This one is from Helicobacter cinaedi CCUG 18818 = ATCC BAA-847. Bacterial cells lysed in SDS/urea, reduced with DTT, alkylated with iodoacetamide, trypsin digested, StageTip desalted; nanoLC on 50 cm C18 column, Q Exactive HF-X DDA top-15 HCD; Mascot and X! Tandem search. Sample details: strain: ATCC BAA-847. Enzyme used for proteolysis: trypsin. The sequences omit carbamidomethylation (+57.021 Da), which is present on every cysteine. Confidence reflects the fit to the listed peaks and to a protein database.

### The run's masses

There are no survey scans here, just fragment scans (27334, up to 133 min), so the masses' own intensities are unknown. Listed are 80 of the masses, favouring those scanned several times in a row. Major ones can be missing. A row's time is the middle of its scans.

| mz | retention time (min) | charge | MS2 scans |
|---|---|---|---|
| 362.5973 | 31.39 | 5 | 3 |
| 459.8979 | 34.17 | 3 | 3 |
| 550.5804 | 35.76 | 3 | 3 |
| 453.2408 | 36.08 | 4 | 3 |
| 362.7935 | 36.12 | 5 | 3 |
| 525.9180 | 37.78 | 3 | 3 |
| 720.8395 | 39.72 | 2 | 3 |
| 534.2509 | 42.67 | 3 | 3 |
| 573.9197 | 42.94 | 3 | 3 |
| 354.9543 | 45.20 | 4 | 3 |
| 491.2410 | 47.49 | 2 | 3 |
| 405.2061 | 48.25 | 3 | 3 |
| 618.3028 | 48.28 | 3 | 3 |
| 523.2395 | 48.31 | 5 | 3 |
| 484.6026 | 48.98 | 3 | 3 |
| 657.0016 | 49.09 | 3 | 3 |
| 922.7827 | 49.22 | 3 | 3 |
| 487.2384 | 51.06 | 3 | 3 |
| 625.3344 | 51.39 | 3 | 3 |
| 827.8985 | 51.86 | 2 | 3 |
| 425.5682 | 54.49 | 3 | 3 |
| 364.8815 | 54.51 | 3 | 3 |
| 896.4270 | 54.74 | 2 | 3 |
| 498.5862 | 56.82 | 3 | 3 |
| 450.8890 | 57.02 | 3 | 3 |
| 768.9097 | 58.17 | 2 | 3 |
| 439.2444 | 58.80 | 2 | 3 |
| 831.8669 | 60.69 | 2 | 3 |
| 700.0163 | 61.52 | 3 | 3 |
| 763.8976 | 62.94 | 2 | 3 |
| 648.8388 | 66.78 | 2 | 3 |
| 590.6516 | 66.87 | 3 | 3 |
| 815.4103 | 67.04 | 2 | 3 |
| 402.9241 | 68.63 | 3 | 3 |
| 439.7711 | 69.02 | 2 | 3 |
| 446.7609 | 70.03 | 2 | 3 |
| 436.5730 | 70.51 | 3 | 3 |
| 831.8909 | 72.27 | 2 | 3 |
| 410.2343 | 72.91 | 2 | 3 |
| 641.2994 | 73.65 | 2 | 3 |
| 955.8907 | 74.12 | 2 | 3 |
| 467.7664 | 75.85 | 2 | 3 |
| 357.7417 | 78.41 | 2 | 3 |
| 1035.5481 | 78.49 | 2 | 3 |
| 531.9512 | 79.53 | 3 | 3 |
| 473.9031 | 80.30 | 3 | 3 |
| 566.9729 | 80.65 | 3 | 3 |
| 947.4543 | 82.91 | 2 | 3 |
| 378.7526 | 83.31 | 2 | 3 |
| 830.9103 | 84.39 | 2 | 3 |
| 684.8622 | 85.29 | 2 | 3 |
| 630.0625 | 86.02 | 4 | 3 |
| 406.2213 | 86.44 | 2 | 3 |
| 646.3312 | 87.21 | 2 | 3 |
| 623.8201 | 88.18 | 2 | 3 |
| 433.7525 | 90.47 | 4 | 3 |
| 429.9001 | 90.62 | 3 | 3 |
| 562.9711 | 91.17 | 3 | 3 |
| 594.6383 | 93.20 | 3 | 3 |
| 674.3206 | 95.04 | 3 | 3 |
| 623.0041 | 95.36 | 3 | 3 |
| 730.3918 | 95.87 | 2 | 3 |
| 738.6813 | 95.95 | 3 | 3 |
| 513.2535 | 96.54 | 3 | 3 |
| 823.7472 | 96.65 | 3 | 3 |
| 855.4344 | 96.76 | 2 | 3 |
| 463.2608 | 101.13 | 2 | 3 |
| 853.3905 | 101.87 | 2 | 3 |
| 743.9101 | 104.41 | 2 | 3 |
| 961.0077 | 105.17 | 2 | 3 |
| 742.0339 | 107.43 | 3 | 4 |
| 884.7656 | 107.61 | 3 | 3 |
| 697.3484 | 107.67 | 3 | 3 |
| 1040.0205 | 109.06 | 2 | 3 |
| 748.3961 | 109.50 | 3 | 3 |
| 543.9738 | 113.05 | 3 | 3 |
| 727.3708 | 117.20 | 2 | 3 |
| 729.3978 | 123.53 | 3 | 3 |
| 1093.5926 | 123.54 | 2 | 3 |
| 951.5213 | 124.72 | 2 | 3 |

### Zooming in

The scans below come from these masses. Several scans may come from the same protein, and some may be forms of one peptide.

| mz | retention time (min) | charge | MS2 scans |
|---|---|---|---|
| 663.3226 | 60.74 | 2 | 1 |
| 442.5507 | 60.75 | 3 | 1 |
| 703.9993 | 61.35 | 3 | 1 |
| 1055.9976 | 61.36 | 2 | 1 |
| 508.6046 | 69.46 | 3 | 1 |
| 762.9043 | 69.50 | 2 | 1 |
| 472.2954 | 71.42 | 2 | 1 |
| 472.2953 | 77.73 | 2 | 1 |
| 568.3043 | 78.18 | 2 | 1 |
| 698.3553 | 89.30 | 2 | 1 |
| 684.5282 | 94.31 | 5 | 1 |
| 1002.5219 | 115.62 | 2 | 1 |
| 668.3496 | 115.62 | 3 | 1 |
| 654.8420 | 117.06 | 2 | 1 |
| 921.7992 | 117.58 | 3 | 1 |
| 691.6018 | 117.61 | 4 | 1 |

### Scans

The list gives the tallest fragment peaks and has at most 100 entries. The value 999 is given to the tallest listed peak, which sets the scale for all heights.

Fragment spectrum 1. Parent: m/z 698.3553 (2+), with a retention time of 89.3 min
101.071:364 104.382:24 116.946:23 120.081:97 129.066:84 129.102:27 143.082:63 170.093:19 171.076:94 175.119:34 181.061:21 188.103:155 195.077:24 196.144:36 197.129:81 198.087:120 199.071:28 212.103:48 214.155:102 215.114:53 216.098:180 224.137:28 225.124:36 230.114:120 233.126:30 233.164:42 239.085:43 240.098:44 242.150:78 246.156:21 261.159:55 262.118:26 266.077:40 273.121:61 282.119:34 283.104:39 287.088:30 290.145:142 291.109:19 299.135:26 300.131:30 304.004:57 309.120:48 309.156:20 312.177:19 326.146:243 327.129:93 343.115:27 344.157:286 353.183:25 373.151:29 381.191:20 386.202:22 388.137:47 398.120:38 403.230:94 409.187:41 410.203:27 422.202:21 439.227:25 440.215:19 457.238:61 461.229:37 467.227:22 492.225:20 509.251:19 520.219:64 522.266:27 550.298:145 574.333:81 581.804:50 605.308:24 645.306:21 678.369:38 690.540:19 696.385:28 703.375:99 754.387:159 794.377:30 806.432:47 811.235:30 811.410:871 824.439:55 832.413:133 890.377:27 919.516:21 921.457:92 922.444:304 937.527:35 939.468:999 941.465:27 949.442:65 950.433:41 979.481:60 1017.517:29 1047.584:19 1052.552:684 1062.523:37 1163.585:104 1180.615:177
Proposed peptides:
#1 NTQIQGGFFIRD 99%
Fragment annotation: 101.071 -> immonium Q, 120.081 -> immonium F, 188.103 -> a2, 198.087 -> b2-H2O, 199.071 -> b2-NH3, 212.103 -> int(TQ-H2O), 214.155 -> int(QI-CO), 216.098 -> b2, 230.114 -> int(TQ), 233.164 -> int(FI-CO), 242.150 -> int(QI), 261.159 -> int(FI), 262.118 -> int(GGF), 273.121 -> y2-NH3, 290.145 -> y2, 326.146 -> b3-H2O, 327.129 -> b3-NH3, 344.157 -> b3, 386.202 -> y3-NH3, 403.230 -> y3, 409.187 -> int(GGFF), 439.227 -> b4-H2O, 440.215 -> b4-NH3, 457.238 -> b4, 461.229 -> y8-H2O++, 550.298 -> y4, 581.804 -> y10-H2O++, 754.387 -> y6, 794.377 -> y7-NH3, 811.410 -> y7, 921.457 -> y8-H2O, 922.444 -> y8-NH3, 939.468 -> y8, 1052.552 -> y9, 1163.585 -> y10-NH3, 1180.615 -> y10

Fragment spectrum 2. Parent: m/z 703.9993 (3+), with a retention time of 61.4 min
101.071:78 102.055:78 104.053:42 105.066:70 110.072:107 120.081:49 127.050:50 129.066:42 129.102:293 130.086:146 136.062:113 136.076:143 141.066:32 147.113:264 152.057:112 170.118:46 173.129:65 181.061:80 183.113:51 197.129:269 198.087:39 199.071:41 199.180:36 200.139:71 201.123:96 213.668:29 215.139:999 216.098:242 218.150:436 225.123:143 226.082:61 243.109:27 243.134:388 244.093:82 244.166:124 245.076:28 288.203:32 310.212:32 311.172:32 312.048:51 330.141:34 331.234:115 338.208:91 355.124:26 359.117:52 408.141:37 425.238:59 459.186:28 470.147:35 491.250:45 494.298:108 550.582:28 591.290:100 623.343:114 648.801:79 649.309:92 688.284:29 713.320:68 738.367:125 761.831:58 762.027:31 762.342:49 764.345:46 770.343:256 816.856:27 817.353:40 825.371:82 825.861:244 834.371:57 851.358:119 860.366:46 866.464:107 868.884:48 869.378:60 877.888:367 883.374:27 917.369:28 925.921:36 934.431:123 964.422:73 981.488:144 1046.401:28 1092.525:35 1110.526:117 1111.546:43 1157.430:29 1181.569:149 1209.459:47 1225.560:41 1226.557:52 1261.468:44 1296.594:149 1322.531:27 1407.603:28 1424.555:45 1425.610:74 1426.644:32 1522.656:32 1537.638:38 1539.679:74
Proposed peptides:
#1 ELLSQNEDAEDKDEYIAK 99%
Fragment annotation: 101.071 -> immonium Q, 102.055 -> a1, 129.102 -> y1-H2O, 130.086 -> y1-NH3, 136.076 -> immonium Y, 147.113 -> y1, 198.087 -> int(SQ-H2O), 200.139 -> y2-H2O, 201.123 -> y2-NH3, 215.139 -> a2, 216.098 -> int(SQ), 218.150 -> y2, 225.123 -> b2-H2O, 226.082 -> int(NE-H2O), 243.109 -> int(QN), 243.134 -> b2, 244.093 -> int(NE), 245.076 -> int(ED), 330.141 -> int(SQN), 331.234 -> y3, 338.208 -> b3-H2O, 359.117 -> int(NED), 408.141 -> int(DEY), 425.238 -> b4-H2O, 459.186 -> int(SQNE), 491.250 -> y8++, 494.298 -> y4, 591.290 -> y10++, 623.343 -> y5, 648.801 -> y11++, 713.320 -> y12++, 738.367 -> y6, 761.831 -> y13-NH3++, 770.343 -> y13++, 825.371 -> y14-H2O++, 825.861 -> y14-NH3++, 834.371 -> y14++, 866.464 -> y7, 868.884 -> y15-H2O++, 869.378 -> y15-NH3++, 877.888 -> y15++, 925.921 -> y16-NH3++, 934.431 -> y16++, 981.488 -> y8, 1092.525 -> y9-H2O, 1110.526 -> y9, 1181.569 -> y10, 1296.594 -> y11, 1522.656 -> y13-NH3, 1539.679 -> y13

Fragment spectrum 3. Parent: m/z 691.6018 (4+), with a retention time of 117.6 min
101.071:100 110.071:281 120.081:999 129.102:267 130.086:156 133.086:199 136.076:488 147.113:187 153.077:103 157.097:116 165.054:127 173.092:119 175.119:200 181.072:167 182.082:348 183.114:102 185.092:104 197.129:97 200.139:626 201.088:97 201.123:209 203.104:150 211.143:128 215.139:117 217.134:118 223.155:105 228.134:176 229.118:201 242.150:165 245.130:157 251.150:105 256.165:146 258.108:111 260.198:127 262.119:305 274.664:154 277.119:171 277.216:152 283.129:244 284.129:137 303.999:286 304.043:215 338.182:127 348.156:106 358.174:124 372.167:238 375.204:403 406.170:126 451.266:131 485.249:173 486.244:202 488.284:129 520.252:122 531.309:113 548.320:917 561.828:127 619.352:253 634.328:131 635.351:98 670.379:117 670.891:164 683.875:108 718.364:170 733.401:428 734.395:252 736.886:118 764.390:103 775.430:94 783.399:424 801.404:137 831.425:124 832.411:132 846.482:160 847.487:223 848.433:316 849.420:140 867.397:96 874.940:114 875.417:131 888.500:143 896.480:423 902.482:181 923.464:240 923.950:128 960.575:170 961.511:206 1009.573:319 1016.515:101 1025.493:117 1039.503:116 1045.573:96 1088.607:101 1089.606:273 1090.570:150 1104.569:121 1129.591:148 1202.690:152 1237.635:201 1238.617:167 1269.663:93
Proposed peptides:
#1 FSHIPPYQSVIQEFELDNAPIYR 99%
Fragment annotation: 101.071 -> immonium Q, 110.071 -> immonium H, 120.081 -> immonium F, 136.076 -> immonium Y, 175.119 -> y1, 274.664 -> y4++, 338.182 -> y2, 358.174 -> int(PPY), 372.167 -> b3, 451.266 -> y3, 485.249 -> b4, 520.252 -> b9-H2O++, 548.320 -> y4, 619.352 -> y5, 733.401 -> y6, 848.433 -> y7, 961.511 -> y8, 1039.503 -> b9-H2O, 1090.570 -> y9, 1237.635 -> y10, 1269.663 -> b11

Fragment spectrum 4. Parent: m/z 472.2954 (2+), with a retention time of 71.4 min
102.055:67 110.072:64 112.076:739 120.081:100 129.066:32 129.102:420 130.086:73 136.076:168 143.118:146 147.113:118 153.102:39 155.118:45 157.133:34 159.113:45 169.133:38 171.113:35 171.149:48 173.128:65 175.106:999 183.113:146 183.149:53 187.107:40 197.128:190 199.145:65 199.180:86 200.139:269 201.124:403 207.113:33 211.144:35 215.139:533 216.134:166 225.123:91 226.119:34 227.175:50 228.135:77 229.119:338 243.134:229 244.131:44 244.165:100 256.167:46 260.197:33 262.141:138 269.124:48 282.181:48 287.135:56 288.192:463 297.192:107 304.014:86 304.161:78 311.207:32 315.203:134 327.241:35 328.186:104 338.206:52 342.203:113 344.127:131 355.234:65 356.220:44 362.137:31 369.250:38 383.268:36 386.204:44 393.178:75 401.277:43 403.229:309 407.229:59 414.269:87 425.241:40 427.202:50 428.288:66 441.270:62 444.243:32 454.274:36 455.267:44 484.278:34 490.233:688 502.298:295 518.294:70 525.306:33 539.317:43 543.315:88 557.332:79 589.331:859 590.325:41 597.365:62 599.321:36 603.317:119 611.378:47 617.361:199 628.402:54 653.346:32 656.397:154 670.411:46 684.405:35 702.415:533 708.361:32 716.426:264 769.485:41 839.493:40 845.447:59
Proposed peptides:
#1 KIIDDVIK 85%
Fragment annotation: 130.086 -> y1-NH3, 147.113 -> y1, 260.197 -> y2, 589.331 -> y5, 684.405 -> b6, 702.415 -> y6

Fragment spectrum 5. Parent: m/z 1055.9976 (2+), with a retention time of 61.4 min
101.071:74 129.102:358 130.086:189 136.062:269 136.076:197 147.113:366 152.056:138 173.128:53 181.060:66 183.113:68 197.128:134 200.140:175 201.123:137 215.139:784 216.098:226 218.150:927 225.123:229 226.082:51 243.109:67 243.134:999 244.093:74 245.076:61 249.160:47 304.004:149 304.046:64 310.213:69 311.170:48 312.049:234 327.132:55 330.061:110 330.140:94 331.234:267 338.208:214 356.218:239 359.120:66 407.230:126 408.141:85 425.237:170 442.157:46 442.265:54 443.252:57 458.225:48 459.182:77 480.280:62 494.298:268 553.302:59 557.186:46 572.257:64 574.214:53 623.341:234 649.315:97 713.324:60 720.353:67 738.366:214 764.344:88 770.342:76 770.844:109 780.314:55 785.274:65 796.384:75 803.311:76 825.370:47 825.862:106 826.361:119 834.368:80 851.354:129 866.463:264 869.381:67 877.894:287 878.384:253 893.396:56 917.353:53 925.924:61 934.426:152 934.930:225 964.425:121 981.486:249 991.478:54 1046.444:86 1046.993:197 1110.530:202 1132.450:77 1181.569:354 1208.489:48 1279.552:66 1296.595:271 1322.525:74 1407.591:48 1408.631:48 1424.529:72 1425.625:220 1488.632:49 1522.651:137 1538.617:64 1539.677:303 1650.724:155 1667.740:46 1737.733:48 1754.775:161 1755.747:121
Proposed peptides:
#1 ELLSQNEDAEDKDEYIAK picked at isotope +1 99%
Fragment annotation: 101.071 -> immonium Q, 129.102 -> y1-H2O, 130.086 -> y1-NH3, 136.076 -> immonium Y, 147.113 -> y1, 200.140 -> y2-H2O, 201.123 -> y2-NH3, 215.139 -> a2, 216.098 -> int(SQ), 218.150 -> y2, 225.123 -> b2-H2O, 226.082 -> int(NE-H2O), 243.109 -> int(QN), 243.134 -> b2, 244.093 -> int(NE), 245.076 -> int(ED), 330.140 -> int(SQN), 331.234 -> y3, 338.208 -> b3-H2O, 356.218 -> b3, 359.120 -> int(NED), 408.141 -> int(DEY), 425.237 -> b4-H2O, 442.265 -> int(LLSQ), 443.252 -> b4, 459.182 -> int(SQNE), 494.298 -> y4, 553.302 -> b5-H2O, 623.341 -> y5, 713.324 -> y12++, 720.353 -> y6-H2O, 738.366 -> y6, 770.342 -> y13++, 770.844 -> y13++ M+1, 796.384 -> b7-H2O, 825.370 -> y14-H2O++, 825.862 -> y14-NH3++, 826.361 -> y14-NH3++ M+1, 834.368 -> y14++, 866.463 -> y7, 869.381 -> y15-NH3++, 877.894 -> y15++, 925.924 -> y16-NH3++, 934.426 -> y16++, 934.930 -> y16++ M+1, 981.486 -> y8, 1046.993 -> prec-NH3++, 1110.530 -> y9, 1181.569 -> y10, 1296.595 -> y11, 1425.625 -> y12, 1522.651 -> y13-NH3, 1539.677 -> y13, 1650.724 -> y14-NH3, 1667.740 -> y14, 1737.733 -> y15-NH3, 1754.775 -> y15

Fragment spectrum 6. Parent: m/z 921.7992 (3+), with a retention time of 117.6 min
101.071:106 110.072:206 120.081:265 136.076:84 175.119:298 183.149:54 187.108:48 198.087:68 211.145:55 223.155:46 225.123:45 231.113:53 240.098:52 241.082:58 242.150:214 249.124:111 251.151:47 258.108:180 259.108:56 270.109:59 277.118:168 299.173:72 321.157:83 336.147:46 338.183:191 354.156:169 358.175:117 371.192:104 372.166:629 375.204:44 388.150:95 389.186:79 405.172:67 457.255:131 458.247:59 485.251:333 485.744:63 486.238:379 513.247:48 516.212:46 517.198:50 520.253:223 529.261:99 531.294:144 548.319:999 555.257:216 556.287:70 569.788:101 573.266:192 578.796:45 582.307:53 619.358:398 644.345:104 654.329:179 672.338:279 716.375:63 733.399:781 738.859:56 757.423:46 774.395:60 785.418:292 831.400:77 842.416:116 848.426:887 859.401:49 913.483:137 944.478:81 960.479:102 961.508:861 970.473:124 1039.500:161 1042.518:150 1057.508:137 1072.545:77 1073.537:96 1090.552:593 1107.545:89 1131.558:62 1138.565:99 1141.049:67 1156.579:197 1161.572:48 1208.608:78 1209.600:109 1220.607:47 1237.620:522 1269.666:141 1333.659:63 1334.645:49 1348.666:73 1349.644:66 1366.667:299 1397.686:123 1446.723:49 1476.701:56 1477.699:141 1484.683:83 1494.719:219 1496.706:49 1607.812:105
Same neutral mass as scan 3, at another charge and at about the same time. Shared peaks include that scan's y2, y4, y5, y6, y7, y8, y9 and y10.
Proposed peptides:
#1 FSHIPPYQSVIQEFELDNAPIYR 99%
Fragment annotation: 101.071 -> immonium Q, 110.072 -> immonium H, 120.081 -> immonium F, 136.076 -> immonium Y, 175.119 -> y1, 183.149 -> int(IP-CO), 187.108 -> int(SV), 211.145 -> int(IP), 223.155 -> int(HI-CO), 240.098 -> int(QE-H2O), 242.150 -> int(IQ), 249.124 -> int(EF-CO), 251.151 -> int(HI), 258.108 -> int(QE), 259.108 -> int(EF-H2O), 277.118 -> int(EF), 321.157 -> y2-NH3, 338.183 -> y2, 354.156 -> b3-H2O, 358.175 -> int(PPY), 371.192 -> int(IQE), 372.166 -> b3, 457.255 -> a4, 485.251 -> b4, 485.744 -> b8++, 486.238 -> int(PPYQ), 520.253 -> b9-H2O++, 529.261 -> b9++, 531.294 -> y4-NH3, 548.319 -> y4, 569.788 -> b10-H2O++, 573.266 -> int(PPYQS), 578.796 -> b10++, 582.307 -> b5, 619.358 -> y5, 672.338 -> int(PPYQSV), 716.375 -> y6-NH3, 733.399 -> y6, 738.859 -> y12-H2O++, 831.400 -> y7-NH3, 842.416 -> b7, 848.426 -> y7, 944.478 -> y8-NH3, 961.508 -> y8, 970.473 -> b8, 1039.500 -> b9-H2O, 1057.508 -> b9, 1072.545 -> y9-H2O, 1073.537 -> y9-NH3, 1090.552 -> y9, 1131.558 -> y19-NH3++, 1138.565 -> b10-H2O, 1156.579 -> b10, 1220.607 -> y10-NH3, 1237.620 -> y10, 1269.666 -> b11, 1348.666 -> y11-H2O, 1349.644 -> y11-NH3, 1366.667 -> y11, 1476.701 -> y12-H2O, 1477.699 -> y12-NH3, 1494.719 -> y12, 1607.812 -> y13

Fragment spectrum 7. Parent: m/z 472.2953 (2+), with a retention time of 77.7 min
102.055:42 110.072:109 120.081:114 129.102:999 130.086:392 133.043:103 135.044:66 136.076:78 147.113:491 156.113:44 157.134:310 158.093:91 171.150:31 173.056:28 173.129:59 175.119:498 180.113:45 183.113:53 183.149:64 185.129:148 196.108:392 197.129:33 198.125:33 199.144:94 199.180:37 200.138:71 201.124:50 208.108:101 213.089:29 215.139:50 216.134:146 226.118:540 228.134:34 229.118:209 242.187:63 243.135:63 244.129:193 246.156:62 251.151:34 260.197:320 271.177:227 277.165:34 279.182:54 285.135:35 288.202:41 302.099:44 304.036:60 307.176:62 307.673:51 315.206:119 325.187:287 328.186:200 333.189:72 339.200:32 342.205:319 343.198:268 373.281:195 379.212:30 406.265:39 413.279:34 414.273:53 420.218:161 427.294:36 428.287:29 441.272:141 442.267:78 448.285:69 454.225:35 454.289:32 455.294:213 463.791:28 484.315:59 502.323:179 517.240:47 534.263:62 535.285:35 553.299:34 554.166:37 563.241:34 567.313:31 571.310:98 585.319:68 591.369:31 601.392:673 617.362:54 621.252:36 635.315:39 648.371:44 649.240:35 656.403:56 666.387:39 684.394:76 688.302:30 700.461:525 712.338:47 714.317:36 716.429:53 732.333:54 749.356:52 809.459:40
The same precursor as scan 4, but 6 min later. The peaks in common include that scan's b6, y1 and y2.
Proposed peptides:
#1 KIIDDVIK 90%
Fragment annotation: 129.102 -> y1-H2O, 130.086 -> y1-NH3, 147.113 -> y1, 242.187 -> b2, 260.197 -> y2, 567.313 -> b5-H2O, 571.310 -> y5-H2O, 585.319 -> b5, 666.387 -> b6-H2O, 684.394 -> b6

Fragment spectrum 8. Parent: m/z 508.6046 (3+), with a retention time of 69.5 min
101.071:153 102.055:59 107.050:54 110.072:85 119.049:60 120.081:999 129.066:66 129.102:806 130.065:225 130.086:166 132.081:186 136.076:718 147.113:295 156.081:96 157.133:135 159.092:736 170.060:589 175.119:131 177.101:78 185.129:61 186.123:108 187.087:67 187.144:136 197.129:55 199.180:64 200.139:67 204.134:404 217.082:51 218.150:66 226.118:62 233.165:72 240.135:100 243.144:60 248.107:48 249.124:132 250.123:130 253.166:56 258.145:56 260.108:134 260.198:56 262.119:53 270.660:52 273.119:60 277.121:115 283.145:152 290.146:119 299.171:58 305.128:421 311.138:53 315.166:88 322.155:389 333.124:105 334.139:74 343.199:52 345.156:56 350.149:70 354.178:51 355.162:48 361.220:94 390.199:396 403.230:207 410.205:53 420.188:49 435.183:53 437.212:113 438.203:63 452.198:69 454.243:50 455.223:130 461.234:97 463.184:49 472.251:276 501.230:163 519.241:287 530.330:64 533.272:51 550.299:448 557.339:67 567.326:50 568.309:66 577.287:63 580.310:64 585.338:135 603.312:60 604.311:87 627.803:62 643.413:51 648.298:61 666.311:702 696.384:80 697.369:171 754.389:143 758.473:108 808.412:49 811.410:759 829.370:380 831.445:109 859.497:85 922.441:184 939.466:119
Against scan 1, the neutral mass is about 128.10 Da heavier. The peaks in common include that scan's y2, y3, y4, y6, y7 and y8. Moved by the same mass: that scan's b3 to 472.251 (b4 here), b4 to 585.338 (b5 here).
Proposed peptides:
#1 KNTQIQGGFFIRD 99%
Fragment annotation: 101.071 -> immonium Q, 120.081 -> immonium F, 226.118 -> b2-NH3, 243.144 -> b2, 262.119 -> int(GGF), 273.119 -> y2-NH3, 290.146 -> y2, 299.171 -> int(IQG), 343.199 -> int(TQI), 403.230 -> y3, 454.243 -> b4-H2O, 455.223 -> b4-NH3, 461.234 -> y8-H2O++, 472.251 -> b4, 533.272 -> y4-NH3, 550.299 -> y4, 557.339 -> a5, 567.326 -> b5-H2O, 568.309 -> b5-NH3, 585.338 -> b5, 697.369 -> y5, 754.389 -> y6, 811.410 -> y7, 922.441 -> y8-NH3, 939.466 -> y8
Further peaks fit a co-eluting peptide: WYFEGEGK/2 at m/z 508.23, with 147.113 -> y1, 204.134 -> y2, 350.149 -> b2, 390.199 -> y4, 519.241 -> y5, 666.311 -> y6, 829.370 -> y7

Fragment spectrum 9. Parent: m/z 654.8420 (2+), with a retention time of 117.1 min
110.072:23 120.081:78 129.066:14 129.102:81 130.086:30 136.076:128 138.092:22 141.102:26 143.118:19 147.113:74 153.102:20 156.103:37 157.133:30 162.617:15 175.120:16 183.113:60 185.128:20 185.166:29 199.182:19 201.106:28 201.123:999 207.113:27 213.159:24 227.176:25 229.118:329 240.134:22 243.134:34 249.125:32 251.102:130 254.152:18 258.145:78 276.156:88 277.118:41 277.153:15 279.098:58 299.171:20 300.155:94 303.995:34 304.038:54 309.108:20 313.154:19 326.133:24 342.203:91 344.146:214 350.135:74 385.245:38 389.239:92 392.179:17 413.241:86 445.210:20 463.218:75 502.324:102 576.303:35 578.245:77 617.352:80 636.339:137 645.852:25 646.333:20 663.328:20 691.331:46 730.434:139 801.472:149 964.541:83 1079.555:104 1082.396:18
Proposed peptides:
#1 DLDYALDLIEK picked at isotope +1 99%
Fragment annotation: 129.102 -> y1-H2O, 130.086 -> y1-NH3, 136.076 -> immonium Y, 147.113 -> y1, 157.133 -> int(AL-CO), 185.128 -> int(AL), 199.182 -> int(LI-CO), 201.123 -> a2, 227.176 -> int(LI), 229.118 -> b2, 243.134 -> int(IE), 251.102 -> int(DY-CO), 258.145 -> y2-H2O, 276.156 -> y2, 279.098 -> int(DY), 300.155 -> int(ALD), 326.133 -> b3-H2O, 342.203 -> int(LDL), 344.146 -> b3, 350.135 -> int(DYA), 389.239 -> y3, 392.179 -> int(LDY), 413.241 -> int(ALDL), 463.218 -> int(LDYA), 502.324 -> y4, 578.245 -> b5, 617.352 -> y5, 691.331 -> b6, 730.434 -> y6, 801.472 -> y7, 964.541 -> y8, 1079.555 -> y9

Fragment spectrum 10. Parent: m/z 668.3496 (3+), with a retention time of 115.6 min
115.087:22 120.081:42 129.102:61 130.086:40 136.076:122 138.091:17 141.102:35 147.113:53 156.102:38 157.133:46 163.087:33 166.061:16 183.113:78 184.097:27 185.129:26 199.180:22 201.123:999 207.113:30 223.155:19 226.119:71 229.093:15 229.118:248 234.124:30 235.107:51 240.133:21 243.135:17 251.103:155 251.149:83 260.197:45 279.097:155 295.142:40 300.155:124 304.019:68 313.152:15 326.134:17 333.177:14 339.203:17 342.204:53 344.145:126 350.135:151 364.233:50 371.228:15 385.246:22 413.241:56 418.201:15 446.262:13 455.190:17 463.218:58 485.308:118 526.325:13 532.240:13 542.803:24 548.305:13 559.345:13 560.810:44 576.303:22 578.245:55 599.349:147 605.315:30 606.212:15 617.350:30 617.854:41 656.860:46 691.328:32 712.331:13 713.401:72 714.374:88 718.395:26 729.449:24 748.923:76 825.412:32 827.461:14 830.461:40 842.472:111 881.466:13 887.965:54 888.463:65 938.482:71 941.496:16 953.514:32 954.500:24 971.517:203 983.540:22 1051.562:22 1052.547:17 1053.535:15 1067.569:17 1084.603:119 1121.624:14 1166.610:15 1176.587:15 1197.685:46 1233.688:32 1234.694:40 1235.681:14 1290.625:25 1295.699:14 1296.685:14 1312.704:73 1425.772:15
Proposed peptides:
#1 DLDYALDLIEKDNPQLK 99%
Fragment annotation: 129.102 -> y1-H2O, 130.086 -> y1-NH3, 136.076 -> immonium Y, 147.113 -> y1, 157.133 -> int(AL-CO), 185.129 -> int(AL), 201.123 -> a2, 207.113 -> int(YA-CO), 226.119 -> int(PQ), 229.118 -> b2, 235.107 -> int(YA), 243.135 -> int(IE), 251.103 -> int(DY-CO), 260.197 -> y2, 279.097 -> int(DY), 300.155 -> int(ALD), 326.134 -> b3-H2O, 339.203 -> int(PQL), 342.204 -> int(LDL), 344.145 -> b3, 350.135 -> int(DYA), 371.228 -> y3-NH3, 413.241 -> int(ALDL), 455.190 -> int(DNPQ), 463.218 -> int(LDYA), 485.308 -> y4, 542.803 -> y9++, 578.245 -> b5, 599.349 -> y5, 656.860 -> y11++, 691.328 -> b6, 713.401 -> y12++, 714.374 -> y6, 748.923 -> y13++, 842.472 -> y7, 887.965 -> y15++, 888.463 -> y15++ M+1, 971.517 -> y8, 1067.569 -> y9-NH3, 1084.603 -> y9, 1197.685 -> y10, 1312.704 -> y11

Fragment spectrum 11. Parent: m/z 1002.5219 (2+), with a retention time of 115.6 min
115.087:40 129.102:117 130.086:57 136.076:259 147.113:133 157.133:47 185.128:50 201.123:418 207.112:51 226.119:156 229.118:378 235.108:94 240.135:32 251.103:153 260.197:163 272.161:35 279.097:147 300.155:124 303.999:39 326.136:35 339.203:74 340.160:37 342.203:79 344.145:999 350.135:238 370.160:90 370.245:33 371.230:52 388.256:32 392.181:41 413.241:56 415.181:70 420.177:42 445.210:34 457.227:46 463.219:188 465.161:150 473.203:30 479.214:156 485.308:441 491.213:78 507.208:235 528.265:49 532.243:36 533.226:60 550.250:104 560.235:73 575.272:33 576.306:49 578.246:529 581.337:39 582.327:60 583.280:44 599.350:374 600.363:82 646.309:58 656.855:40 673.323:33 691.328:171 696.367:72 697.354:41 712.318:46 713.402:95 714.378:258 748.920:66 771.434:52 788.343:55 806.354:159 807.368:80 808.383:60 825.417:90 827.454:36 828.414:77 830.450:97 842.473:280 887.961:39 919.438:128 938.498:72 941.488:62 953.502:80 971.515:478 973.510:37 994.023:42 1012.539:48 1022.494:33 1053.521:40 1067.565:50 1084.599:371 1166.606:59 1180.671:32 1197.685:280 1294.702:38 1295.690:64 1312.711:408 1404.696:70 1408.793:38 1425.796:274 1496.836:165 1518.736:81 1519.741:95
Proposed peptides:
#1 DLDYALDLIEKDNPQLK picked at isotope +1 99%
Fragment annotation: 129.102 -> y1-H2O, 130.086 -> y1-NH3, 136.076 -> immonium Y, 147.113 -> y1, 157.133 -> int(AL-CO), 185.128 -> int(AL), 201.123 -> a2, 207.112 -> int(YA-CO), 226.119 -> int(PQ), 229.118 -> b2, 235.108 -> int(YA), 251.103 -> int(DY-CO), 260.197 -> y2, 279.097 -> int(DY), 300.155 -> int(ALD), 326.136 -> b3-H2O, 339.203 -> int(PQL), 340.160 -> int(NPQ), 342.203 -> int(LDL), 344.145 -> b3, 350.135 -> int(DYA), 370.245 -> y3-H2O, 371.230 -> y3-NH3, 388.256 -> y3, 392.181 -> int(LDY), 413.241 -> int(ALDL), 463.219 -> int(LDYA), 479.214 -> a4, 485.308 -> y4, 507.208 -> b4, 550.250 -> a5, 560.235 -> b5-H2O, 578.246 -> b5, 582.327 -> y5-NH3, 599.350 -> y5, 656.855 -> y11++, 673.323 -> b6-H2O, 691.328 -> b6, 696.367 -> y6-H2O, 697.354 -> y6-NH3, 713.402 -> y12++, 714.378 -> y6, 748.920 -> y13++, 788.343 -> b7-H2O, 806.354 -> b7, 830.450 -> y14++, 842.473 -> y7, 887.961 -> y15++, 919.438 -> b8, 953.502 -> y8-H2O, 971.515 -> y8, 1067.565 -> y9-NH3, 1084.599 -> y9, 1197.685 -> y10, 1294.702 -> y11-H2O, 1295.690 -> y11-NH3, 1312.711 -> y11, 1404.696 -> b12, 1425.796 -> y12, 1496.836 -> y13, 1518.736 -> b13, 1519.741 -> b13 M+1

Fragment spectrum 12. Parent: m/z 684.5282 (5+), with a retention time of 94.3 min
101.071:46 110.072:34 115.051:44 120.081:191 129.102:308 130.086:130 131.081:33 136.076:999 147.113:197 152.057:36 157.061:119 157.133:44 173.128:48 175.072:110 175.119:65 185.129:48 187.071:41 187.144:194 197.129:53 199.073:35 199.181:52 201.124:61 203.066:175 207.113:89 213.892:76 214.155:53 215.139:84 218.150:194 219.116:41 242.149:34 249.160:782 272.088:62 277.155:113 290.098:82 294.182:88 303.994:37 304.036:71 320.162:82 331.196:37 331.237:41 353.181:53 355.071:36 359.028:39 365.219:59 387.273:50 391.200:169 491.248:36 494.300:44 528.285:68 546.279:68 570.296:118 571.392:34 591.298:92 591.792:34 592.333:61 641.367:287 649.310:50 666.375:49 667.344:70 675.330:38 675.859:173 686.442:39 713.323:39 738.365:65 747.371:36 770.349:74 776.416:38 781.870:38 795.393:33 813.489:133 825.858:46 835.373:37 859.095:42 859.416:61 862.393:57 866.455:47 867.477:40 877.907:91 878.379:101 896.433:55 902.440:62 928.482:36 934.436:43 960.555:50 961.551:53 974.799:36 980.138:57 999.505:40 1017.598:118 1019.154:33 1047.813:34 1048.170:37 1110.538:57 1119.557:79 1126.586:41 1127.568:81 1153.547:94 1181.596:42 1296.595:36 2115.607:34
Proposed peptides:
#1 YISDSFESLHKELLSQNEDAEDKDEYIAK picked at isotope +2 99%
Fragment annotation: 101.071 -> immonium Q, 110.072 -> immonium H, 120.081 -> immonium F, 129.102 -> y1-H2O, 130.086 -> y1-NH3, 136.076 -> immonium Y, 147.113 -> y1, 157.133 -> int(IA-CO), 175.072 -> int(SD-CO), 185.129 -> int(IA), 187.071 -> int(DA), 201.124 -> y2-NH3, 203.066 -> int(SD), 218.150 -> y2, 249.160 -> a2, 272.088 -> int(SDS-H2O), 277.155 -> b2, 290.098 -> int(SDS), 331.237 -> y3, 491.248 -> y8++, 494.300 -> y4, 591.298 -> y10++, 713.323 -> b6, 738.365 -> y6, 770.349 -> y13++, 825.858 -> y14-NH3++, 859.095 -> y22+++, 866.455 -> y7, 877.907 -> y15++, 934.436 -> y16++, 980.138 -> y25+++, 1110.538 -> y9, 1119.557 -> y19++, 1181.596 -> y10, 1296.595 -> y11

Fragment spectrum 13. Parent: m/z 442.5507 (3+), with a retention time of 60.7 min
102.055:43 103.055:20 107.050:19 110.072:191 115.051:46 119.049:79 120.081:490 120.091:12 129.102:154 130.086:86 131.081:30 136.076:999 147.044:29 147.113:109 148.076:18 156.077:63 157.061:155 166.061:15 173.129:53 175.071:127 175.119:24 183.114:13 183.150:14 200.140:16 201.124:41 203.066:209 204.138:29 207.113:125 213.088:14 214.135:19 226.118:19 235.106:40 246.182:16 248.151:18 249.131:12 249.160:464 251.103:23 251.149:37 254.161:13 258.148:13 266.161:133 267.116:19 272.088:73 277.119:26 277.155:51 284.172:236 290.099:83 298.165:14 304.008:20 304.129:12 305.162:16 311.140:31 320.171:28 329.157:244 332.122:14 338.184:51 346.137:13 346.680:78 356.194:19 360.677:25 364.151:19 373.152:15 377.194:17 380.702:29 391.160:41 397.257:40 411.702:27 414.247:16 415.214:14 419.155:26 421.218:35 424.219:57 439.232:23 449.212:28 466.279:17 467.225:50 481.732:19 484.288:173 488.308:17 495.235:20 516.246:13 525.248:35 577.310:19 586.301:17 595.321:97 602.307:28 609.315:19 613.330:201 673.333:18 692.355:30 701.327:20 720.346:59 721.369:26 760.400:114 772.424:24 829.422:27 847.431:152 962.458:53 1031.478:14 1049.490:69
Proposed peptides:
#1 YISDSFESLHK 99%
Fragment annotation: 102.055 -> immonium E, 110.072 -> immonium H, 120.081 -> immonium F, 129.102 -> y1-H2O, 130.086 -> y1-NH3, 136.076 -> immonium Y, 147.113 -> y1, 173.129 -> int(IS-CO), 175.071 -> int(SD-CO), 183.114 -> int(IS-H2O), 201.124 -> int(IS), 203.066 -> int(SD), 207.113 -> int(SF-CO), 235.106 -> int(SF), 249.160 -> a2, 251.149 -> int(LH), 266.161 -> y2-H2O, 272.088 -> int(SDS-H2O), 277.119 -> int(FE), 277.155 -> b2, 284.172 -> y2, 290.099 -> int(SDS), 298.165 -> y5-H2O++, 320.171 -> int(SLH-H2O), 338.184 -> int(SLH), 346.137 -> int(SFE-H2O), 364.151 -> int(SFE), 380.702 -> y6++, 397.257 -> y3, 415.214 -> y7-H2O++, 424.219 -> y7++, 466.279 -> y4-H2O, 467.225 -> int(ESLH), 481.732 -> y8++, 484.288 -> y4, 516.246 -> y9-H2O++, 525.248 -> y9++, 595.321 -> y5-H2O, 613.330 -> y5, 760.400 -> y6, 829.422 -> y7-H2O, 847.431 -> y7, 962.458 -> y8, 1031.478 -> y9-H2O, 1049.490 -> y9

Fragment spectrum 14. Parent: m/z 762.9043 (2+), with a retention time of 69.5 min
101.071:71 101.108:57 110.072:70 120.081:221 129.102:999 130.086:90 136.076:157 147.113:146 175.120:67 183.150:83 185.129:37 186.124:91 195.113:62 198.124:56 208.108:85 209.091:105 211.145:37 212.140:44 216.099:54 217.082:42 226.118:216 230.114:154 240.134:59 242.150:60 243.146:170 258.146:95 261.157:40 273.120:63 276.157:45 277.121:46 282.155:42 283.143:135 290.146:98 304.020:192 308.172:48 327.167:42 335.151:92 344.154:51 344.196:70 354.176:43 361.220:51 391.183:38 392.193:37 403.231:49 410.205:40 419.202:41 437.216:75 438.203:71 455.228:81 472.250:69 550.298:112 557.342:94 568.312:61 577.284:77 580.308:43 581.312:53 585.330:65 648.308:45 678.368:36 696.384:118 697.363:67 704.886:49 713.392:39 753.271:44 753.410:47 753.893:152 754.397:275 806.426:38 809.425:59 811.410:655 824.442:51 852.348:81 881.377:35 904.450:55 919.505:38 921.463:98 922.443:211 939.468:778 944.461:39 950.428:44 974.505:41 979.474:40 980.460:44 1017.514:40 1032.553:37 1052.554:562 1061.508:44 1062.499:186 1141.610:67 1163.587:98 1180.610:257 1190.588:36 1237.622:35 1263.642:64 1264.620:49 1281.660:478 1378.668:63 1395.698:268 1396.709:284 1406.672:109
Proposed peptides:
#1 KNTQIQGGFFIRD picked at isotope +1 99%
Fragment annotation: 101.071 -> immonium Q, 101.108 -> a1, 120.081 -> immonium F, 216.099 -> int(NT), 226.118 -> b2-NH3, 230.114 -> int(TQ), 242.150 -> int(QI), 243.146 -> b2, 273.120 -> y2-NH3, 290.146 -> y2, 327.167 -> b3-NH3, 344.154 -> int(NTQ), 344.196 -> b3, 403.231 -> y3, 455.228 -> b4-NH3, 472.250 -> b4, 550.298 -> y4, 557.342 -> a5, 568.312 -> b5-NH3, 585.330 -> b5, 697.363 -> y5, 713.392 -> b6, 753.893 -> prec-NH3++, 754.397 -> y6, 809.425 -> b8-H2O, 811.410 -> y7, 921.463 -> y8-H2O, 922.443 -> y8-NH3, 939.468 -> y8, 974.505 -> b9, 1052.554 -> y9, 1163.587 -> y10-NH3, 1180.610 -> y10, 1263.642 -> y11-H2O, 1264.620 -> y11-NH3, 1281.660 -> y11, 1378.668 -> y12-NH3, 1395.698 -> y12, 1396.709 -> y12 M+1

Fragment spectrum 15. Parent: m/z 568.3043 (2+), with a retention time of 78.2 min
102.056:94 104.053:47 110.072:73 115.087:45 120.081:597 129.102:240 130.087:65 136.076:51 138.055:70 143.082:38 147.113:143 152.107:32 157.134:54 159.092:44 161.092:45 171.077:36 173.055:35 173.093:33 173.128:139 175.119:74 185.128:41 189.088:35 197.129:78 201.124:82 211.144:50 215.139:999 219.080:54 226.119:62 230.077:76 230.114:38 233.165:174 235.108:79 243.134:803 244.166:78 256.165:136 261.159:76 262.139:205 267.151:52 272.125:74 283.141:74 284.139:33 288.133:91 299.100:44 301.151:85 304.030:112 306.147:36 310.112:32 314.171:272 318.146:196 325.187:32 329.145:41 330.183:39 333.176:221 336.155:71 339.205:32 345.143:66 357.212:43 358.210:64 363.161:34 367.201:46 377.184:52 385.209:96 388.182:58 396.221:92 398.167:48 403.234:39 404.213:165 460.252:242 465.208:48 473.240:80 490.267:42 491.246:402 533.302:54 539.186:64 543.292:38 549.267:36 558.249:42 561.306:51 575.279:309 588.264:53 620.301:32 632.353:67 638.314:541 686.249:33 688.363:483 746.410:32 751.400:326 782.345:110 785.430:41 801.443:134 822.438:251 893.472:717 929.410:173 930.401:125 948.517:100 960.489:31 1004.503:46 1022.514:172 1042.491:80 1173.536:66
Proposed peptides:
#1 LEAALFSAADK 99%
Fragment annotation: 102.056 -> immonium E, 115.087 -> int(AA-CO), 120.081 -> immonium F, 129.102 -> y1-H2O, 130.087 -> y1-NH3, 143.082 -> int(AA), 147.113 -> y1, 157.134 -> int(AL-CO), 185.128 -> int(AL), 215.139 -> a2, 230.114 -> int(SAA), 233.165 -> int(LF-CO), 235.108 -> int(FS), 243.134 -> b2, 256.165 -> int(AAL), 261.159 -> int(LF), 262.139 -> y2, 272.125 -> int(EAA), 288.133 -> int(FSA-H2O), 306.147 -> int(FSA), 314.171 -> b3, 333.176 -> y3, 345.143 -> int(SAAD), 357.212 -> a4, 367.201 -> b4-H2O, 377.184 -> int(FSAA), 385.209 -> b4, 403.234 -> int(AALF), 404.213 -> y4, 473.240 -> y5-H2O, 491.246 -> y5, 620.301 -> y6-H2O, 638.314 -> y6, 751.400 -> y7, 822.438 -> y8, 893.472 -> y9, 1004.503 -> y10-H2O, 1022.514 -> y10

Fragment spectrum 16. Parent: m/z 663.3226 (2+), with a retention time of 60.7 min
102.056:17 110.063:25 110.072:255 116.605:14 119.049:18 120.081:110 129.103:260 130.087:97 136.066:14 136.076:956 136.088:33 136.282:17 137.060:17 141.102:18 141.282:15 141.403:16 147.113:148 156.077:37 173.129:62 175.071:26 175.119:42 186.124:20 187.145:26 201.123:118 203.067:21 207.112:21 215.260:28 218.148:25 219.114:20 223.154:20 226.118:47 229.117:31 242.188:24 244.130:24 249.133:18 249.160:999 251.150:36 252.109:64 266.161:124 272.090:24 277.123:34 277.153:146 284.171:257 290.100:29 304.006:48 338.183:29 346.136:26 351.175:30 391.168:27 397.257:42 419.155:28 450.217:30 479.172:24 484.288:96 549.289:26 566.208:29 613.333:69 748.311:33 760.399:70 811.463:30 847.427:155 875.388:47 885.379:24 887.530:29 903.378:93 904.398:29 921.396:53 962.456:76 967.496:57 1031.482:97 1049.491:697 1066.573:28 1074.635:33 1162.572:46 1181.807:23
The same neutral mass as scan 13, at another charge and at about the same time. Shared peaks include scan 13's y2, y3, y4, y5, y6, y7, y8 and y9.
Proposed peptides:
#1 YISDSFESLHK 99%
Fragment annotation: 102.056 -> immonium E, 110.072 -> immonium H, 120.081 -> immonium F, 129.103 -> y1-H2O, 130.087 -> y1-NH3, 136.076 -> immonium Y, 147.113 -> y1, 173.129 -> int(IS-CO), 175.071 -> int(SD-CO), 201.123 -> int(IS), 203.067 -> int(SD), 223.154 -> int(LH-CO), 249.160 -> a2, 251.150 -> int(LH), 266.161 -> y2-H2O, 272.090 -> int(SDS-H2O), 277.153 -> b2, 284.171 -> y2, 290.100 -> int(SDS), 338.183 -> int(SLH), 397.257 -> y3, 484.288 -> y4, 613.333 -> y5, 760.399 -> y6, 847.427 -> y7, 962.456 -> y8, 1031.482 -> y9-H2O, 1049.491 -> y9, 1162.572 -> y10

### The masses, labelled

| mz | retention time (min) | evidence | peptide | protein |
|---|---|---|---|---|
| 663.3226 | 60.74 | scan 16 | YISDSFESLHK | site-specific DNA-methyltransferase (adenine-specific) (A0AAI8MQF9) |
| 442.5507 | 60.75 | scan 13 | YISDSFESLHK | site-specific DNA-methyltransferase (adenine-specific) (A0AAI8MQF9) |
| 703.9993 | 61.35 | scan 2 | ELLSQNEDAEDKDEYIAK | site-specific DNA-methyltransferase (adenine-specific) (A0AAI8MQF9) |
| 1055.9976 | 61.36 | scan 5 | ELLSQNEDAEDKDEYIAK picked at isotope +1 | site-specific DNA-methyltransferase (adenine-specific) (A0AAI8MQF9) |
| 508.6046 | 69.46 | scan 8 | KNTQIQGGFFIRD | rlpA |
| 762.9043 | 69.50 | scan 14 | KNTQIQGGFFIRD picked at isotope +1 | rlpA |
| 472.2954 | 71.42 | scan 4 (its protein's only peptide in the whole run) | KIIDDVIK | Uncharacterized protein (A0ABN0BDP6) (rests on one peptide) |
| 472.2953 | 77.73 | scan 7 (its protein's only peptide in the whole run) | KIIDDVIK | Uncharacterized protein (A0ABN0BDP6) (rests on one peptide) |
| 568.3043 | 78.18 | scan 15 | LEAALFSAADK | site-specific DNA-methyltransferase (adenine-specific) (A0AAI8MQF9) |
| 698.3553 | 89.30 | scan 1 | NTQIQGGFFIRD | rlpA |
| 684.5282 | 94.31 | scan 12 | YISDSFESLHKELLSQNEDAEDKDEYIAK picked at isotope +2 | site-specific DNA-methyltransferase (adenine-specific) (A0AAI8MQF9) |
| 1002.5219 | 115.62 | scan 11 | DLDYALDLIEKDNPQLK picked at isotope +1 | site-specific DNA-methyltransferase (adenine-specific) (A0AAI8MQF9) |
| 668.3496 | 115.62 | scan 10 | DLDYALDLIEKDNPQLK | site-specific DNA-methyltransferase (adenine-specific) (A0AAI8MQF9) |
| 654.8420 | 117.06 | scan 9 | DLDYALDLIEK picked at isotope +1 | site-specific DNA-methyltransferase (adenine-specific) (A0AAI8MQF9) |
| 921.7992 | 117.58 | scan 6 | FSHIPPYQSVIQEFELDNAPIYR | rlpA |
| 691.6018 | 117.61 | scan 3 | FSHIPPYQSVIQEFELDNAPIYR | rlpA |

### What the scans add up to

- Scans 1, 3, 6, 8 and 14: 3 peptides of Probable endolytic peptidoglycan transglycosylase RlpA (rlpA, A0ABN0B926). These scans cover residues 252-274 and 292-304 of its 304 residues.
- Scans 2, 5, 9, 10, 11, 12, 13, 15 and 16: 6 peptides of site-specific DNA-methyltransferase (adenine-specific) (HCBAA847_2281, A0AAI8MQF9). These scans cover residues 10-20, 42-70 and 96-112 of its 500 residues.